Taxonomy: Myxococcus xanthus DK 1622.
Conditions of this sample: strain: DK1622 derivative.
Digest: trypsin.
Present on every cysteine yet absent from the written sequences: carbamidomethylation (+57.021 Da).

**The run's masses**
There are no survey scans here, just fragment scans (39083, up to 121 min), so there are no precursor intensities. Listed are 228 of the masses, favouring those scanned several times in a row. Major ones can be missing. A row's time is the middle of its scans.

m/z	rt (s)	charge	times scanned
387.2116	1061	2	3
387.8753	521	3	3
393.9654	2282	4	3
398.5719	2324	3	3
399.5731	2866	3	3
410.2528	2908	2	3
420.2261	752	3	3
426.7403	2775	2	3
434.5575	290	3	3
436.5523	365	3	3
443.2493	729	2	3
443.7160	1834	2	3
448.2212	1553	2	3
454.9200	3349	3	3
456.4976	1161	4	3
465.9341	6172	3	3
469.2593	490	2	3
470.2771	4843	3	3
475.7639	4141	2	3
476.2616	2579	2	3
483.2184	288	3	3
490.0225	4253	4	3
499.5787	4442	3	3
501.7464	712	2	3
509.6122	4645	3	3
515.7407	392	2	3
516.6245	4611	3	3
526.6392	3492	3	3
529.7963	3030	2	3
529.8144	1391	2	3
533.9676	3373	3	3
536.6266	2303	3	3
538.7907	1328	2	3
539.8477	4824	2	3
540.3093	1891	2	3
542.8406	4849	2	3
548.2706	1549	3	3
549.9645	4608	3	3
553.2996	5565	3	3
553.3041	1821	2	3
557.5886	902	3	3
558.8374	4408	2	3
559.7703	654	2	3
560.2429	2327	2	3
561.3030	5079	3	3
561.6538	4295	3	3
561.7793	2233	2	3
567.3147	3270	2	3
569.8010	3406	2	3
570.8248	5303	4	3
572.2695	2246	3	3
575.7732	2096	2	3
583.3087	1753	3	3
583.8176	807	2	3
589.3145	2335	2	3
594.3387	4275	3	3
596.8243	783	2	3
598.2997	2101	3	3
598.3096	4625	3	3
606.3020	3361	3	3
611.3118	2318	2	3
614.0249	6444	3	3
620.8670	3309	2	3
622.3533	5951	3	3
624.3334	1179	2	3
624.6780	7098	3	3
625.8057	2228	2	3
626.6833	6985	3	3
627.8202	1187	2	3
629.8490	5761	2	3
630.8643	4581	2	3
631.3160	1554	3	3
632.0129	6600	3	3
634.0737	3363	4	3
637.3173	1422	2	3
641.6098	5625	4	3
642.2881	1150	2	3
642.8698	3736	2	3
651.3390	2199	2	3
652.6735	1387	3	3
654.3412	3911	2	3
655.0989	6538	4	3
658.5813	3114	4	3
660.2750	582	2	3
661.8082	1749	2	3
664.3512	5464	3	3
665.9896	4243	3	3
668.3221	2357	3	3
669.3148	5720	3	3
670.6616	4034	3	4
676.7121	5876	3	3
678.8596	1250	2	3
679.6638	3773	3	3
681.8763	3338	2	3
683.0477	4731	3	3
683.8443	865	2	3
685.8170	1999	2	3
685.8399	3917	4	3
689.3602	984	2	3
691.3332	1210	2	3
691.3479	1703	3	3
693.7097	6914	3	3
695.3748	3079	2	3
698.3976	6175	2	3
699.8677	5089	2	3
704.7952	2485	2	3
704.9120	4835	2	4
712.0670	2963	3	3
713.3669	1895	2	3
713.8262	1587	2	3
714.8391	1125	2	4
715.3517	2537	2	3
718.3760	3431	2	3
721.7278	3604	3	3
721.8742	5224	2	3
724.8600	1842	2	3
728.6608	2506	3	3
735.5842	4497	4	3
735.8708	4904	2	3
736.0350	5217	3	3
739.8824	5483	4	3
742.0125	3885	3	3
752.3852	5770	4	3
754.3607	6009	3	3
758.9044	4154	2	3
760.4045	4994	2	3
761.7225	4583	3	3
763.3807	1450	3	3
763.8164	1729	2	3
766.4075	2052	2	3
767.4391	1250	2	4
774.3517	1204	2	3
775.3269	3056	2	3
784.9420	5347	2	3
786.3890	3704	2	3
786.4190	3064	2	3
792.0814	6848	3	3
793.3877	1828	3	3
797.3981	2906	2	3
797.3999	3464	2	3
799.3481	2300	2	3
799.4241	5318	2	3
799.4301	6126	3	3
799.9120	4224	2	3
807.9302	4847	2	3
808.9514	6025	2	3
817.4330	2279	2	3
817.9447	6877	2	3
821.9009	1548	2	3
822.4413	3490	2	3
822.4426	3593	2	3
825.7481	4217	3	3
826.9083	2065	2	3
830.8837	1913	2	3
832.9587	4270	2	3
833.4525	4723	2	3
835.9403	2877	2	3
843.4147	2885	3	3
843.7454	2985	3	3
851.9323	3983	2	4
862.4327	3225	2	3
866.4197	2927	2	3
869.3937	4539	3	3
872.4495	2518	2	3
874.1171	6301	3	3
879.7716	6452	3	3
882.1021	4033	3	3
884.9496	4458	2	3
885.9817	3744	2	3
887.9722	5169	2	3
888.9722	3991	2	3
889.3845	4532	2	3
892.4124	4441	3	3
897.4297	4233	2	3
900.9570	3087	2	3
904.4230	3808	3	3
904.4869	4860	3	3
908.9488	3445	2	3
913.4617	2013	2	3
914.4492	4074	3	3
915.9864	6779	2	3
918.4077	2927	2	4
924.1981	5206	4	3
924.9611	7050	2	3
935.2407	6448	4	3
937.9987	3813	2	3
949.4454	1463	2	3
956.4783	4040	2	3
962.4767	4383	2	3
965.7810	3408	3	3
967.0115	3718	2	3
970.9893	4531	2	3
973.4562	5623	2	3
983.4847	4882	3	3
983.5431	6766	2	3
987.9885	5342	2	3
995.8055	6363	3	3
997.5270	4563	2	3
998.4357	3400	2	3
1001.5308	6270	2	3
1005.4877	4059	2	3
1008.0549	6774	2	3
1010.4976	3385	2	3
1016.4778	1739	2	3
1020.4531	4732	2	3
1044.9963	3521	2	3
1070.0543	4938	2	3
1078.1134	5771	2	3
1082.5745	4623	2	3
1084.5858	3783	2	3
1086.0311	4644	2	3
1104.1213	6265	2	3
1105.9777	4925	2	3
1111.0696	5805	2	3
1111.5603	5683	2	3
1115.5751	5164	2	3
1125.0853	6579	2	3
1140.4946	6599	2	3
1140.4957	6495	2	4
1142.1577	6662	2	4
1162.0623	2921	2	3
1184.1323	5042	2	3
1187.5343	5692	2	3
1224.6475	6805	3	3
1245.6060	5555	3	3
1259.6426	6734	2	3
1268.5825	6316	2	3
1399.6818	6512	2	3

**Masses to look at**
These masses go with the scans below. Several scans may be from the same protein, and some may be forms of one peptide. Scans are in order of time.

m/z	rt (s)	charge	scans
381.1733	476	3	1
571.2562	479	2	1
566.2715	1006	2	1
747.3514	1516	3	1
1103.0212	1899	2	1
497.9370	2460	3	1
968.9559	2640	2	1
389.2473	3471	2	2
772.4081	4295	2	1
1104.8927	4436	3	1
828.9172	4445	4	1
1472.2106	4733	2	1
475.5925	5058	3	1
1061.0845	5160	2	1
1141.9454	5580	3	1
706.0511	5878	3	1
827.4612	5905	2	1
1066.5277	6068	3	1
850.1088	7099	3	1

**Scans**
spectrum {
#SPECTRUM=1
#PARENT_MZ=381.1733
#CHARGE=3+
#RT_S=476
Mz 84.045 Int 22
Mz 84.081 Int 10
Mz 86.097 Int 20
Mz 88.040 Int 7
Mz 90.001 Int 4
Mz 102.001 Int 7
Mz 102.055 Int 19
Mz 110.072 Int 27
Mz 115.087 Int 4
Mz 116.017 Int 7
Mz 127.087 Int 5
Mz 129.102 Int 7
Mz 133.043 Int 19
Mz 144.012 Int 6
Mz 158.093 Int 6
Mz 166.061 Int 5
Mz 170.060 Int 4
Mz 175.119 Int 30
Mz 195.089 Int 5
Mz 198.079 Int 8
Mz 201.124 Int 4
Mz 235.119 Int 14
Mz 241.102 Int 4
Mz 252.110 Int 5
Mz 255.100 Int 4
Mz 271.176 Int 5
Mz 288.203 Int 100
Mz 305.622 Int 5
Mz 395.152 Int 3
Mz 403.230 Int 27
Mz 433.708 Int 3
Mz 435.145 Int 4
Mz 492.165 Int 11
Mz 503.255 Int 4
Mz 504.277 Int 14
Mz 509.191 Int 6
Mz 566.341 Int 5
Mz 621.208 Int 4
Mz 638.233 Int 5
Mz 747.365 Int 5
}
Candidates, best first:
1. CPHGGETDLR: 99%
Assignments:
288.203 → y2
175.119 → y1
110.072 → Imm-H
403.230 → y3
84.045 → Imm-E-18
86.097 → Imm-L/I
102.055 → Imm-E
133.043 → a1
504.277 → y4
235.119 → internal PH
198.079 → b3(2+)
88.040 → Imm-D
158.093 → y1-17
509.191 → b5
747.365 → y7
252.110 → internal HGG
195.089 → internal HG
638.233 → b6
271.176 → y2-17
255.100 → b5(2+)
395.152 → b3
433.708 → y8-18(2+)

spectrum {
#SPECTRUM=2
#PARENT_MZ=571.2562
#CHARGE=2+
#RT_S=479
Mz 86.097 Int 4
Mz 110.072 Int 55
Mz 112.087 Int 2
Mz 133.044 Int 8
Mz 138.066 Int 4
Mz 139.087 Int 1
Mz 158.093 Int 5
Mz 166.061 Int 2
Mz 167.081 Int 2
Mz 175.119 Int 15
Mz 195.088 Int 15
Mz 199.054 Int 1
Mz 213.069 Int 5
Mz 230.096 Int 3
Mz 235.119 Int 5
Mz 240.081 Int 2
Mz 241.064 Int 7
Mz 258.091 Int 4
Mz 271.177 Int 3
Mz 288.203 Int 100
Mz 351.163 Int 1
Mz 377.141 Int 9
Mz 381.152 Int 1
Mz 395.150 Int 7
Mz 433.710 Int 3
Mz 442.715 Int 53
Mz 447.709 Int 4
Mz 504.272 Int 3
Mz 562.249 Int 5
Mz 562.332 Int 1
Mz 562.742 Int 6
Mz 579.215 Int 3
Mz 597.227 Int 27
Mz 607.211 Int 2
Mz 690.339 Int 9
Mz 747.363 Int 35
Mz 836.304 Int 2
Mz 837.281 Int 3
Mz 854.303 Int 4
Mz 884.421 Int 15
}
The same neutral mass as scan 1, in a different charge state and at about the same time. Recurring here: scan 1's b3, y1, y2, y4 and y7.
Candidates, best first:
1. CPHGGETDLR: 99%
Assignments:
288.203 → y2
110.072 → Imm-H
442.715 → y8(2+)
747.363 → y7
195.088 → internal HG
175.119 → y1
884.421 → y8
690.339 → y6
377.141 → b3-18
133.044 → a1
395.150 → b3
562.742 → prec-17(2+)
158.093 → y1-17
235.119 → internal PH
562.249 → prec-18(2+)
854.303 → b8
86.097 → Imm-L/I
258.091 → b2
230.096 → a2
433.710 → y8-18(2+)
271.177 → y2-17
504.272 → y4
836.304 → b8-18
240.081 → b2-18
112.087 → Imm-R-17
381.152 → internal HGGE

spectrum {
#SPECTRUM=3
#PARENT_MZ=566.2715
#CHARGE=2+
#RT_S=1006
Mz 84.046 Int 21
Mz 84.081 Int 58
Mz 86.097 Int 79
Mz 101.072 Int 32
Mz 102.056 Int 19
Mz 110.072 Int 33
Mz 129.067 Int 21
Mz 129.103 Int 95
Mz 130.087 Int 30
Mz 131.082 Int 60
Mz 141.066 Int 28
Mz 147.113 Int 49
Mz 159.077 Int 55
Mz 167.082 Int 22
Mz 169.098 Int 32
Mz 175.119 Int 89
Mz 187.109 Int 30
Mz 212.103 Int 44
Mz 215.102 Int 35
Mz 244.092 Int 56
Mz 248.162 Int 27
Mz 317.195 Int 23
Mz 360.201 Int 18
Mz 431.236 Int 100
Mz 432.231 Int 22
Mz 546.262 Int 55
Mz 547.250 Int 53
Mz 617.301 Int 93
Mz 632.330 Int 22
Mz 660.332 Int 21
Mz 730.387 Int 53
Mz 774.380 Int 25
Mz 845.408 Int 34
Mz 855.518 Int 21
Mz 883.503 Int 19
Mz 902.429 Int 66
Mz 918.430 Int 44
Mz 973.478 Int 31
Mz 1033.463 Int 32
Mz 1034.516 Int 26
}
Candidates, best first:
1. ASAGDLADAGQR: 99%
Assignments:
431.236 → y4
617.301 → y6
175.119 → y1
86.097 → Imm-L/I
902.429 → y9
131.082 → a2
244.092 → internal AGD
159.077 → b2
546.262 → y5
730.387 → y7
212.103 → b3-18
845.408 → y8
101.072 → Imm-Q
973.478 → y10
141.066 → b2-18
129.067 → internal AG
84.046 → Imm-Q-17
360.201 → y3

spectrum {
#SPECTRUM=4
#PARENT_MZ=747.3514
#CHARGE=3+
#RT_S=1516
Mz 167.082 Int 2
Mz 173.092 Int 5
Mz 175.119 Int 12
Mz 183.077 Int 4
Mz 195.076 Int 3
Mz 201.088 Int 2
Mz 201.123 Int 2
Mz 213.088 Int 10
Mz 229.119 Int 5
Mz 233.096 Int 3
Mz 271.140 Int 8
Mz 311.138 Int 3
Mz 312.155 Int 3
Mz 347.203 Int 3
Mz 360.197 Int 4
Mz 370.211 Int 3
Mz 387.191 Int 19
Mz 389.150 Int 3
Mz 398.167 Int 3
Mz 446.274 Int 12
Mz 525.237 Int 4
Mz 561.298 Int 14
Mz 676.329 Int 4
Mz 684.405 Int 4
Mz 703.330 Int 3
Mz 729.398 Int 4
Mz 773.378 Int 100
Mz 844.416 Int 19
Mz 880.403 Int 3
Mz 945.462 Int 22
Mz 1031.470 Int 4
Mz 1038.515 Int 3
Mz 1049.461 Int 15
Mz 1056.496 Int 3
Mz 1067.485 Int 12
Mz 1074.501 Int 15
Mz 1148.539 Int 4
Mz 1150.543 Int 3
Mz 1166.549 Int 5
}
Candidates, best first:
1. EAGASPHATSGTVETAPDDVATR: 99%
Assignments:
773.378 → y7
945.462 → y9
387.191 → y7(2+)
844.416 → y8
1049.461 → b12-18
1074.501 → y10
561.298 → y5
175.119 → y1
446.274 → y4
1067.485 → b12
213.088 → internal PD
229.119 → internal VE
173.092 → a2
1166.549 → b13
676.329 → y6
1148.539 → b13-18
525.237 → b12-18(2+)
183.077 → b2-18
347.203 → y3
1056.496 → y10-18
398.167 → b5-18
311.138 → b4-18
201.123 → internal TV
201.088 → b2

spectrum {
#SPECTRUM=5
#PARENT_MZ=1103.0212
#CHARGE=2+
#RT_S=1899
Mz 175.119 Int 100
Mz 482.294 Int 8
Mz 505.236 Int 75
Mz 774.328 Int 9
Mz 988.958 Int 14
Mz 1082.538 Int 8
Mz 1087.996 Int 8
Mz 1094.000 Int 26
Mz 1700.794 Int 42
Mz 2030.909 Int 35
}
Candidates, best first:
1. VESFPHNSTIYRPGDNTDR: 60%
Assignments:
175.119 → y1
505.236 → y4
1700.794 → b15
2030.909 → b18
1094.000 → prec-18(2+)
988.958 → y17(2+)
774.328 → y7

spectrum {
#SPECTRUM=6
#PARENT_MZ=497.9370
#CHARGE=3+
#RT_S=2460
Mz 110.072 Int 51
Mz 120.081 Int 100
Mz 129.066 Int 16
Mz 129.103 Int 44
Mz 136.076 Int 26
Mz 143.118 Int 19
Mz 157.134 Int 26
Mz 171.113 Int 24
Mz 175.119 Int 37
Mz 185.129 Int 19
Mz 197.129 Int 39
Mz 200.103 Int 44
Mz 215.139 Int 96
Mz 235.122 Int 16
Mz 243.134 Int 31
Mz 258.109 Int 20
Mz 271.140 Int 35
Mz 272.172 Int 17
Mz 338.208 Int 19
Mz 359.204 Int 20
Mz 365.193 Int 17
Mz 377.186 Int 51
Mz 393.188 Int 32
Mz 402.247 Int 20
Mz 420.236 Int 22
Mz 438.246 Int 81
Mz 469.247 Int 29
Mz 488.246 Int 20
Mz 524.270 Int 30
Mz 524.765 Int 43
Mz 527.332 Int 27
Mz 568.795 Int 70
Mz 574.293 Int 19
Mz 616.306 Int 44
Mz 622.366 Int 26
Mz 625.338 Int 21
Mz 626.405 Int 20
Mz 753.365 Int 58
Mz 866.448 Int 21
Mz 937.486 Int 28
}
Candidates, best first:
1. ELIAQALHQESPR: 99%
Assignments:
215.139 → a2
568.795 → y10(2+)
753.365 → y6
377.186 → y6(2+)
110.072 → Imm-H
616.306 → y5
200.103 → internal AQ
524.765 → y9-17(2+)
175.119 → y1
271.140 → internal AQA
243.134 → b2
524.270 → y9-18(2+)
469.247 → y8(2+)
937.486 → y8
157.134 → internal IA-28
625.338 → y11(2+)
866.448 → y7
258.109 → internal QE
359.204 → y3
488.246 → y4
338.208 → b3-18
185.129 → internal IA
272.172 → y2

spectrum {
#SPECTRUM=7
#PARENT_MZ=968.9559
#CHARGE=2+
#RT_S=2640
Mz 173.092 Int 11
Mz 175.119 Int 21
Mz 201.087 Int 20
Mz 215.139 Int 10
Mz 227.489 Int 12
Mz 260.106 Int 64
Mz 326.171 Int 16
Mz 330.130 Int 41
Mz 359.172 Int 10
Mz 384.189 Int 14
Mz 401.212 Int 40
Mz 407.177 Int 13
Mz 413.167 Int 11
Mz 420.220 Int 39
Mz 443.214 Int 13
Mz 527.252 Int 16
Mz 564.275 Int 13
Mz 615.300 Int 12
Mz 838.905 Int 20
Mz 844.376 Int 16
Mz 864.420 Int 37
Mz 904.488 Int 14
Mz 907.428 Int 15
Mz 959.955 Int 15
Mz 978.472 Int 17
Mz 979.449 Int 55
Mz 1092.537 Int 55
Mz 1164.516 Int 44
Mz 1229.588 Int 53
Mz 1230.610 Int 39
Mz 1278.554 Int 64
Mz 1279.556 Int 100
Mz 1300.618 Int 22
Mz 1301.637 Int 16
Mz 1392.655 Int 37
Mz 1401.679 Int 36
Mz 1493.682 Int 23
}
Candidates, best first:
1. MQFQTAHIDTAQYPER isolated at M+1: 99%
Assignments:
260.106 → b2
979.449 → y8
1092.537 → y9
1229.588 → y10
401.212 → y3
864.420 → y7
1401.679 → y12
1300.618 → y11
175.119 → y1
838.905 → y14(2+)
844.376 → b7
384.189 → y3-17
407.177 → b3
564.275 → y4
615.300 → y10(2+)
173.092 → internal TA

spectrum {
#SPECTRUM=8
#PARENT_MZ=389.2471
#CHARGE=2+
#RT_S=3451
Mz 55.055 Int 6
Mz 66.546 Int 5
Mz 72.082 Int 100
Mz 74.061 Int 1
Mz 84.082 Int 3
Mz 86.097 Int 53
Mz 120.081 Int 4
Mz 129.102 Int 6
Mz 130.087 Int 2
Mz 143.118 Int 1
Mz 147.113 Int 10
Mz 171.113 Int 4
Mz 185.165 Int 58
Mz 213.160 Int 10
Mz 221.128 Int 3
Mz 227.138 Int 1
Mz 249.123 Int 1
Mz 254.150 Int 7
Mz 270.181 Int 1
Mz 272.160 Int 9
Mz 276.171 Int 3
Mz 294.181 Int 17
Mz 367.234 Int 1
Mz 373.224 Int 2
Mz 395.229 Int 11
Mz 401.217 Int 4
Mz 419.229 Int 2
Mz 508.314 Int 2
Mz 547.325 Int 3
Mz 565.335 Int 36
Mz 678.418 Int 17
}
Candidates, best first:
1. VLGLTFK: 99%
Assignments:
72.082 → Imm-V
185.165 → a2
86.097 → Imm-L/I
565.335 → y5
678.418 → y6
294.181 → y2
395.229 → y3
213.160 → b2
147.113 → y1
272.160 → internal GLT
254.150 → internal GLT-18
129.102 → y1-18
171.113 → internal LG
120.081 → Imm-F
221.128 → internal TF-28
276.171 → y2-18
547.325 → y5-18
84.082 → Imm-K-17
130.087 → y1-17
508.314 → y4
419.229 → internal GLTF
249.123 → internal TF
270.181 → b3
143.118 → internal LG-28
74.061 → Imm-T

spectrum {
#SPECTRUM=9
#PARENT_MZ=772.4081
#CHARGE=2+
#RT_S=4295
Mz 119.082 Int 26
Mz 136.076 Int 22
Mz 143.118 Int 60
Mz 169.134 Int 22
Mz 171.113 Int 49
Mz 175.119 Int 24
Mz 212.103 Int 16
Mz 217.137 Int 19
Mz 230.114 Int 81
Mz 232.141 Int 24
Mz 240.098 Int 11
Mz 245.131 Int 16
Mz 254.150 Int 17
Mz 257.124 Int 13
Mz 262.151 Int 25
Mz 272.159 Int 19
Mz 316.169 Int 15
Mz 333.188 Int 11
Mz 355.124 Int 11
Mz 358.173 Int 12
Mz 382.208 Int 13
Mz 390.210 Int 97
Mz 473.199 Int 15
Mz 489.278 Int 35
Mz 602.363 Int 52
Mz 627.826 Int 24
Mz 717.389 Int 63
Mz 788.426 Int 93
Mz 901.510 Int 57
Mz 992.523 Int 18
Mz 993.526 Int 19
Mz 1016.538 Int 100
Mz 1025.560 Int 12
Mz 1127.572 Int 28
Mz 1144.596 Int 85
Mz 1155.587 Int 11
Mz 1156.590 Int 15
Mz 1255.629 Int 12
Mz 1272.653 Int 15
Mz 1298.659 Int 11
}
Candidates, best first:
1. GITQQDLADLVGASR: 99%
Assignments:
1016.538 → y10
390.210 → y4
788.426 → y8
1144.596 → y11
230.114 → internal TQ
717.389 → y7
143.118 → a2
901.510 → y9
602.363 → y6
171.113 → b2
489.278 → y5
1127.572 → y11-17
262.151 → y2
175.119 → y1
627.826 → y12-18(2+)
272.159 → b3
254.150 → b3-18
212.103 → internal TQ-18
473.199 → internal TQQD
1272.653 → y12
382.208 → b4-18
257.124 → internal QQ
1255.629 → y12-17
358.173 → internal TQQ
333.188 → y3

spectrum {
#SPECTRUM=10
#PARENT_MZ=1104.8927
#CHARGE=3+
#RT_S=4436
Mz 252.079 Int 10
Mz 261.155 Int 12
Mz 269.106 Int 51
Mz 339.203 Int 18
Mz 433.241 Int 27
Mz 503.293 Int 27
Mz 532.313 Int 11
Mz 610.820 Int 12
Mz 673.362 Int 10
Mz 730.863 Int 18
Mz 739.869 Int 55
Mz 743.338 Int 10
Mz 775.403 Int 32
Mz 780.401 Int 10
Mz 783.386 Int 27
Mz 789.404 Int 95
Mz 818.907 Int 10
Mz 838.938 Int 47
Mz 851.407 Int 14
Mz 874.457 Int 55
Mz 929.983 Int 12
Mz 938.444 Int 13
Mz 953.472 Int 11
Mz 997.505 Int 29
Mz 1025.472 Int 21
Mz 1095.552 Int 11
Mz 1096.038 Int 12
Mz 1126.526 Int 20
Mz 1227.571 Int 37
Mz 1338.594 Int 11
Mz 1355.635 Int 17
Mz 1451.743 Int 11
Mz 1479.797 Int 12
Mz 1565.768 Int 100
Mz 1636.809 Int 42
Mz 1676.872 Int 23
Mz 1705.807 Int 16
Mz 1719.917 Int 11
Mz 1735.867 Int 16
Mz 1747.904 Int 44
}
Candidates, best first:
1. MHGFNRPLGPIGSNVVAPLQTTSSGMMVTANK: 99%
Assignments:
1565.768 → y15
789.404 → b15(2+)
739.869 → b14(2+)
874.457 → b17(2+)
269.106 → b2
838.938 → b16(2+)
1747.904 → b17
1636.809 → y16
1227.571 → y12
783.386 → y15(2+)
433.241 → y4
1676.872 → b16
1025.472 → y10
1126.526 → y11
730.863 → b14-18(2+)
339.203 → internal PLQ
1355.635 → y13
1735.867 → y17
851.407 → y8
938.444 → y9
610.820 → b11(2+)
261.155 → y2
1719.917 → a17
1338.594 → y13-17
532.313 → y5
953.472 → b8
743.338 → b6
780.401 → b15-18(2+)
818.907 → y16(2+)

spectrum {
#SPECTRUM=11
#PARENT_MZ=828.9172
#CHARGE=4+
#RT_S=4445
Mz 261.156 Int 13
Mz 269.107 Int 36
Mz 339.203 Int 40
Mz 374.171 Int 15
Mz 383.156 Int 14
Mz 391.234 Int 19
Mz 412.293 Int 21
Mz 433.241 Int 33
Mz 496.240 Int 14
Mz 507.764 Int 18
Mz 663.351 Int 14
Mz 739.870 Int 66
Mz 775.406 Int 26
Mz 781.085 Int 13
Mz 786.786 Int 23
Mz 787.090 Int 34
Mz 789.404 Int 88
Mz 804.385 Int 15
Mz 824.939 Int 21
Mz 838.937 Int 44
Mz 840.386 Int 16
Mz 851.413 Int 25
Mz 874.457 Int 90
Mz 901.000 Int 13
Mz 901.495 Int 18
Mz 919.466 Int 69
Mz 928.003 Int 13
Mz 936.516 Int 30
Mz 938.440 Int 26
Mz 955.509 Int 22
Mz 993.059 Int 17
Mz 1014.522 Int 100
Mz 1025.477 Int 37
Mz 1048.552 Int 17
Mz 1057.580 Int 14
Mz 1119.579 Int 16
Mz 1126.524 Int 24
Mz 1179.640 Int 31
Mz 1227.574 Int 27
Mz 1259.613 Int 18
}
The same neutral mass as scan 10, in a different charge state and at about the same time. Recurring here: scan 10's b17(2+), y2, y4, y8, y9, y10, y11 and y12.
Candidates, best first:
1. MHGFNRPLGPIGSNVVAPLQTTSSGMMVTANK: 90%
Assignments:
874.457 → b17(2+)
789.404 → b15(2+)
739.870 → b14(2+)
838.937 → b16(2+)
339.203 → internal PLQ
1025.477 → y10
269.107 → b2
433.241 → y4
1227.574 → y12
938.440 → y9
851.413 → y8
1126.524 → y11
840.386 → b7
663.351 → y6
261.156 → y2

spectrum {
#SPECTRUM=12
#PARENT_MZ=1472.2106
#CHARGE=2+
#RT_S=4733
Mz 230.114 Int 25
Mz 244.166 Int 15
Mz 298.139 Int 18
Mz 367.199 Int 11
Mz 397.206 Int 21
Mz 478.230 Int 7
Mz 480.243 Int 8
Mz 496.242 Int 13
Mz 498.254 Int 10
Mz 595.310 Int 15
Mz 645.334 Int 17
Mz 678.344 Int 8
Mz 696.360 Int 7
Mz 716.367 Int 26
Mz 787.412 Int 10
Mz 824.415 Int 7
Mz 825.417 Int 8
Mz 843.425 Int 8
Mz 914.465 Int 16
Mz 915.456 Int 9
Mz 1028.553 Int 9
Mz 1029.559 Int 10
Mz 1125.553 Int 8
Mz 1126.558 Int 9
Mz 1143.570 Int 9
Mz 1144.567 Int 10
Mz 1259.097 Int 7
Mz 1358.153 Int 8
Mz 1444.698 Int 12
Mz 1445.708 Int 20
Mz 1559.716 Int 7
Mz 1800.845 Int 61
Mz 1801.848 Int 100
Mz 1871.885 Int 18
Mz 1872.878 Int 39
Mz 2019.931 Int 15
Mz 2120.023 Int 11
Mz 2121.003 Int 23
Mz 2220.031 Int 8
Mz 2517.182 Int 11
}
Candidates, best first: not identified
Seems to contain ions of: TQPTPAEVTFAPSGNTEADQLAACLQPK (2+), giving b2 230.114, y2 244.166, y5 645.334, y7 787.412, b8 824.415, y9 1028.553, b11 1143.570

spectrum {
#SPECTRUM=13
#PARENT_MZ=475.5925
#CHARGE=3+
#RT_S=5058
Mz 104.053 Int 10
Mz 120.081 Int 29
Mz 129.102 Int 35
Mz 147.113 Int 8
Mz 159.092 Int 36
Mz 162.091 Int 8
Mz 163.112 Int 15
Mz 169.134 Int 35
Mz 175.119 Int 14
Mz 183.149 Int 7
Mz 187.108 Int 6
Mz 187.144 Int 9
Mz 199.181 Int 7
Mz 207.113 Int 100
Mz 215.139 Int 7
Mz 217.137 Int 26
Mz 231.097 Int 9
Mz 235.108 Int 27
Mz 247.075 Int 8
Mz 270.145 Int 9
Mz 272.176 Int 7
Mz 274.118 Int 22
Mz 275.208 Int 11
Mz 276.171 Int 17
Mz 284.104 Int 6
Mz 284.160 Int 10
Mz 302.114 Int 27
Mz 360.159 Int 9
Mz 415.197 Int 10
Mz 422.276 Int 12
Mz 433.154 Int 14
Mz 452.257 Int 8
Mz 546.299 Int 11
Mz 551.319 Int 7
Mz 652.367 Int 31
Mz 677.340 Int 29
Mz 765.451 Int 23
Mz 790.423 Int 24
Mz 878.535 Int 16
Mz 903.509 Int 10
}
Candidates, best first:
1. SFVSTLINEMKR: 95%
Assignments:
207.113 → a2
120.081 → Imm-F
677.340 → y5
235.108 → b2
790.423 → y6
175.119 → y1
546.299 → y9(2+)
104.053 → Imm-M
903.509 → y7
452.257 → y7(2+)
Further peaks fit a co-eluting peptide: IMDWLITEFKK (3+), giving y1 147.113, y2 275.208, b3 360.159, y3 422.276, y4 551.319, y5 652.367, y6 765.451, y7 878.535

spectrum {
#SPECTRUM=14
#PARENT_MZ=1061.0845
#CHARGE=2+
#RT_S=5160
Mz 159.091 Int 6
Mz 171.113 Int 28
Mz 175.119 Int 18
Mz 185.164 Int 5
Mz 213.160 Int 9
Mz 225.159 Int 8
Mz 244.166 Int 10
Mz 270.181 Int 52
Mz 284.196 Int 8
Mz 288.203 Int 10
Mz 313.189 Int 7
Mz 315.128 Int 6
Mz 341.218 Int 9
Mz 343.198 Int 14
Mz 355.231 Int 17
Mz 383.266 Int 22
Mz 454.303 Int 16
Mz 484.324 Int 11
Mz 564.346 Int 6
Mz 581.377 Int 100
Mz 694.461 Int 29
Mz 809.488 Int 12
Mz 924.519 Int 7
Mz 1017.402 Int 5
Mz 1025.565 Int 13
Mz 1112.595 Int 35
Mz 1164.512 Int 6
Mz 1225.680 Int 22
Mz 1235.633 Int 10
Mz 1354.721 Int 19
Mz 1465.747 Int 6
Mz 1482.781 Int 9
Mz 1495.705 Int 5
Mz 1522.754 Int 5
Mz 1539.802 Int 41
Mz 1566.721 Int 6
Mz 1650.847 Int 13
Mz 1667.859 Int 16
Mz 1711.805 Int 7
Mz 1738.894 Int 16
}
Candidates, best first:
1. AVVLAQGQELSTDDLPPVLR: 99%
Assignments:
581.377 → y5
270.181 → b3
1539.802 → y14
1112.595 → y10
694.461 → y6
171.113 → b2
383.266 → b4
1225.680 → y11
1354.721 → y12
175.119 → y1
1667.859 → y15
454.303 → b5
1738.894 → y16
1025.565 → y9
1650.847 → y15-17
809.488 → y7
484.324 → y4
288.203 → y2
1482.781 → y13
213.160 → internal VL
284.196 → internal VLA
924.519 → y8
313.189 → internal LAQ
315.128 → internal GQE
564.346 → b6-18
1465.747 → y13-17
185.164 → internal VL-28

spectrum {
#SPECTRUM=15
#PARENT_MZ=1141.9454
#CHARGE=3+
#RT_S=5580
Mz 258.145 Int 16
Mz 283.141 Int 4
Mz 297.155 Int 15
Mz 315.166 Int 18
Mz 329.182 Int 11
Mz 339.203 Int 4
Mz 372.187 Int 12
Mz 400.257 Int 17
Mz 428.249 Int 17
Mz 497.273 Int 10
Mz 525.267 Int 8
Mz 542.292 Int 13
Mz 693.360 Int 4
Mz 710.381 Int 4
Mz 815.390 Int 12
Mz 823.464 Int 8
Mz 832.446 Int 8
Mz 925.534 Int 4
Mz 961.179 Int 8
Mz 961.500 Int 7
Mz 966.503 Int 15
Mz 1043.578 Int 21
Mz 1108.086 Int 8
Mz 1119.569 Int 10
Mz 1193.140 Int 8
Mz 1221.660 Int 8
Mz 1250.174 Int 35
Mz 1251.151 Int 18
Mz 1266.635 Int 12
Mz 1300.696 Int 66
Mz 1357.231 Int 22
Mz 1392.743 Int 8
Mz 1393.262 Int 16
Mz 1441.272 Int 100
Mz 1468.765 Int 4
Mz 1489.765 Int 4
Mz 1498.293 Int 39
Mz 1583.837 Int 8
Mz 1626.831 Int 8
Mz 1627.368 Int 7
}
Candidates, best first:
1. AVSGINPAITGGGLEPARPATLLFGTEGSEATLVR isolated at M+1: 90%
Assignments:
1441.272 → y29(2+)
1300.696 → y26(2+)
1498.293 → y30(2+)
1250.174 → y25(2+)
1357.231 → y27(2+)
1043.578 → y20(2+)
315.166 → b4
400.257 → a5
428.249 → b5
258.145 → b3
297.155 → b4-18
542.292 → b6
1266.635 → y12
372.187 → internal SGIN
329.182 → internal ITGG
1119.569 → y11
497.273 → internal PAITGG
832.446 → y8
1193.140 → y23(2+)
1392.743 → y28(2+)
525.267 → b6-17
1108.086 → y21(2+)
823.464 → b9
1221.660 → y24(2+)
961.500 → y9
710.381 → b8
1489.765 → y30-17(2+)
693.360 → b8-17
283.141 → internal NPA

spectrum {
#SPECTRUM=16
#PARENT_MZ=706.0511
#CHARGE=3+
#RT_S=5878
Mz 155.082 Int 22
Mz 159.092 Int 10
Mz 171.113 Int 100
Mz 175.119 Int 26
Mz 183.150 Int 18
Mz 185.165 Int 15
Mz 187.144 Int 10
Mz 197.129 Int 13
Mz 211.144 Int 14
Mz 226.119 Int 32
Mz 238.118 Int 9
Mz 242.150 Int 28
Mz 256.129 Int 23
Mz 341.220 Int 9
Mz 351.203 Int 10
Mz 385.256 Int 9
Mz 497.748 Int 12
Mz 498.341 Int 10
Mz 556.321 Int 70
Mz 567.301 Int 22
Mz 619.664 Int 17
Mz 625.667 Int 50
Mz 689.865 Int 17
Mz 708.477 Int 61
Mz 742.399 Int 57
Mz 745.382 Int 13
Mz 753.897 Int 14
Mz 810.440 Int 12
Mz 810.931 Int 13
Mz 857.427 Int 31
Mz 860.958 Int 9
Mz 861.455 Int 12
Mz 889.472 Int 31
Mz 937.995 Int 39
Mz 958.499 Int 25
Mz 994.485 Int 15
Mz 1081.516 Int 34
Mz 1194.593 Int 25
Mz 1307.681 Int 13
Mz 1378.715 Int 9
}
Candidates, best first:
1. GLAPGTLQALLSHDWPGNIR: 99%
Assignments:
171.113 → b2
556.321 → y5
742.399 → y6
625.667 → y17(3+)
937.995 → y17(2+)
1081.516 → y9
226.119 → internal APG
889.472 → y16(2+)
857.427 → y7
242.150 → b3
175.119 → y1
1194.593 → y10
256.129 → internal PGT
155.082 → internal PG
689.865 → y12(2+)
994.485 → y8
753.897 → y13(2+)
1307.681 → y11
745.382 → y13-17(2+)
861.455 → y15(2+) iso1
810.440 → y14(2+)
497.748 → y8(2+)
159.092 → Imm-W
1378.715 → y12
238.118 → internal PGT-18
860.958 → y15(2+)

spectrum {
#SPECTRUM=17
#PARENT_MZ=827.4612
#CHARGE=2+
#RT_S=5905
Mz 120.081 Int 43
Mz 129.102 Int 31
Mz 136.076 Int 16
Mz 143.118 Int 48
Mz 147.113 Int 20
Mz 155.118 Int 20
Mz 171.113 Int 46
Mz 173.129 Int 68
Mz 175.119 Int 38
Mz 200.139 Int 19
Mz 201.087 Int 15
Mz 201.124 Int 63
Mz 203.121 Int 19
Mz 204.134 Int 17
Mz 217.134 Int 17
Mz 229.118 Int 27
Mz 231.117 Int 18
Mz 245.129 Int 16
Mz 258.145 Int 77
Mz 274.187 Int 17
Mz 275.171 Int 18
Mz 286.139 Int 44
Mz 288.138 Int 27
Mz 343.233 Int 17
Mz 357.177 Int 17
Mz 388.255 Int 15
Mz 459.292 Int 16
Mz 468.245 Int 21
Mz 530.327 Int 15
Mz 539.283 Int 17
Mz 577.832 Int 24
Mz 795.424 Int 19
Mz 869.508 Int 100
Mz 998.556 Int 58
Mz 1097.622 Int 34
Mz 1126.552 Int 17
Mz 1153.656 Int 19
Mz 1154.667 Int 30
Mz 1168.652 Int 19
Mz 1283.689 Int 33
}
Candidates, best first:
1. SLGLDAVEPELAALAGK: 99%
Assignments:
869.508 → y9
258.145 → b3
173.129 → a2
201.124 → b2
998.556 → y10
143.118 → internal LG-28
171.113 → internal LG
286.139 → internal GLD
1097.622 → y11
1283.689 → y13
129.102 → y1-18
229.118 → internal LD
468.245 → b5-18
147.113 → y1
1168.652 → y12
275.171 → y3
539.283 → b6-18
357.177 → internal GLDA
204.134 → y2
459.292 → y5
530.327 → y6
388.255 → y4

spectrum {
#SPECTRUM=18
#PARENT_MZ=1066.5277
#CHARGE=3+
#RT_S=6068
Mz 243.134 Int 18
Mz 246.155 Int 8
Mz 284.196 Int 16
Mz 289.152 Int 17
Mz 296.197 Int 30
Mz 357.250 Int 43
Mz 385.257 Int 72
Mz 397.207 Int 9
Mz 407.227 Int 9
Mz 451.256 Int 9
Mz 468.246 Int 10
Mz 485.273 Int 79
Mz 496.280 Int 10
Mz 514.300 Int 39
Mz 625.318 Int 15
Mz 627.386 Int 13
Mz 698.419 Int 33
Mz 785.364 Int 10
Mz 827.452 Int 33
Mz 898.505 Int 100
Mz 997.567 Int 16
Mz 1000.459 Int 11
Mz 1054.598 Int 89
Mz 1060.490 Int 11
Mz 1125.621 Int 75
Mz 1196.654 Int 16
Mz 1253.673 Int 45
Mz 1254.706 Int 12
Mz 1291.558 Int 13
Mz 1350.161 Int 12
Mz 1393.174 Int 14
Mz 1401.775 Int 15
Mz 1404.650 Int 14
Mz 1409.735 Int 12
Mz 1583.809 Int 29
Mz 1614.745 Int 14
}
Candidates, best first:
1. GLLESMATATQHATAMSDQGAAGVAEALEPLR: 90%
Assignments:
898.505 → y8
1054.598 → y10
1125.621 → y11
385.257 → y3
1253.673 → y13
514.300 → y4
698.419 → y6
827.452 → y7
1583.809 → y16
243.134 → internal LE
1196.654 → y12
997.567 → y9
284.196 → b3
1614.745 → b16
1393.174 → y28(2+)
627.386 → y5
496.280 → y4-18

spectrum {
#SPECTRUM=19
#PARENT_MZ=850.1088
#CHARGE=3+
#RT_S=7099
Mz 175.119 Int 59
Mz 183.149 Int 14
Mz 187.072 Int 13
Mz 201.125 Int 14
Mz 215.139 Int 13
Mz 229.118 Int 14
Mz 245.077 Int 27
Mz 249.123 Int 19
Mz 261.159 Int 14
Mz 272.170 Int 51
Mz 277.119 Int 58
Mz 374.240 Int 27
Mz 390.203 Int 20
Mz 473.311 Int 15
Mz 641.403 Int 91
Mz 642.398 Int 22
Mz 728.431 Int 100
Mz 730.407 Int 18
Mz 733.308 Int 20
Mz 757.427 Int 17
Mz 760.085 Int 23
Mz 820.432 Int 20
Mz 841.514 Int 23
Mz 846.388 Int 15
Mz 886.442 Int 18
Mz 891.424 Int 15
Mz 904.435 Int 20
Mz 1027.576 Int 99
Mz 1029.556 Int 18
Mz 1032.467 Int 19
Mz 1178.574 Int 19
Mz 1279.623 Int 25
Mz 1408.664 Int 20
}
Candidates, best first:
1. FELADGGTLFLDEIGEISPAVQVK: 90%
Assignments:
728.431 → y7
1027.576 → y10
641.403 → y6
277.119 → b2
374.240 → y3
245.077 → internal DE
1279.623 → b12
841.514 → y8
390.203 → b3
904.435 → b9
1408.664 → b13
249.123 → a2
473.311 → y4
201.125 → internal IS
229.118 → internal LD
261.159 → internal LF
215.139 → internal TL
187.072 → internal AD

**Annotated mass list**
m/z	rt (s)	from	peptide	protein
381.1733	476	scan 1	CPHGGETDLR	mrpC
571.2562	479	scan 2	CPHGGETDLR	mrpC
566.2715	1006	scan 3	ASAGDLADAGQR	Methyl-accepting chemotaxis protein (Q1CX21)
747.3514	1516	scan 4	EAGASPHATSGTVETAPDDVATR	pkn1
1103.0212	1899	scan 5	VESFPHNSTIYRPGDNTDR (uncertain)	mrpC, if the peptide is right
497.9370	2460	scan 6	ELIAQALHQESPR	Sigma-54 dependent DNA-binding response regulator (Q1D4K8)
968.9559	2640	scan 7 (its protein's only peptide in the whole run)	MQFQTAHIDTAQYPER isolated at M+1	Methyltransferase domain-containing protein (Q1CZL8) (rests on one peptide)
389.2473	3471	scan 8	VLGLTFK	mrpC
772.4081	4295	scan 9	GITQQDLADLVGASR	mrpC
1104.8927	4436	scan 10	MHGFNRPLGPIGSNVVAPLQTTSSGMMVTANK	mrpC
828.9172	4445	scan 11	MHGFNRPLGPIGSNVVAPLQTTSSGMMVTANK	mrpC
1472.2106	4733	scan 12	unassigned	-
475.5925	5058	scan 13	SFVSTLINEMKR	mrpC
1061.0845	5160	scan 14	AVVLAQGQELSTDDLPPVLR	Sigma-54 dependent DNA-binding response regulator (Q1D4K8)
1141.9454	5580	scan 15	AVSGINPAITGGGLEPARPATLLFGTEGSEATLVR isolated at M+1	pkn1
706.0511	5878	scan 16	GLAPGTLQALLSHDWPGNIR	Sigma-54 dependent DNA-binding response regulator (Q1D4K8)
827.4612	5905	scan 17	SLGLDAVEPELAALAGK	pkn1
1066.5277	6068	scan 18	GLLESMATATQHATAMSDQGAAGVAEALEPLR	Methyl-accepting chemotaxis protein (Q1CX21)
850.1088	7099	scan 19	FELADGGTLFLDEIGEISPAVQVK	Sigma-54 dependent DNA-binding response regulator (Q1D4K8)

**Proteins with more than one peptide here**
- Scans 1, 2, 8, 9, 10, 11 and 13: 5 peptides of Transcriptional regulator MrpC (mrpC, Q1D244). These scans cover residues 1-32, 158-164 and 185-221 of its 248 residues. Scan 5 may belong here too.
- Scans 3 and 18: 2 peptides of Methyl-accepting chemotaxis protein (MXAN_6938, Q1CX21). These scans cover residues 319-330 and 480-511 of its 591 residues.
- Scans 4, 15 and 17: 3 peptides of non-specific serine/threonine protein kinase (pkn1, Q1D3L4). These scans cover residues 284-318, 423-445 and 479-495 of its 552 residues.
- Scans 6, 14, 16 and 19: 4 peptides of Sigma-54 dependent DNA-binding response regulator (MXAN_4240, Q1D4K8). These scans cover residues 180-192, 233-256, 344-363 and 372-391 of its 471 residues.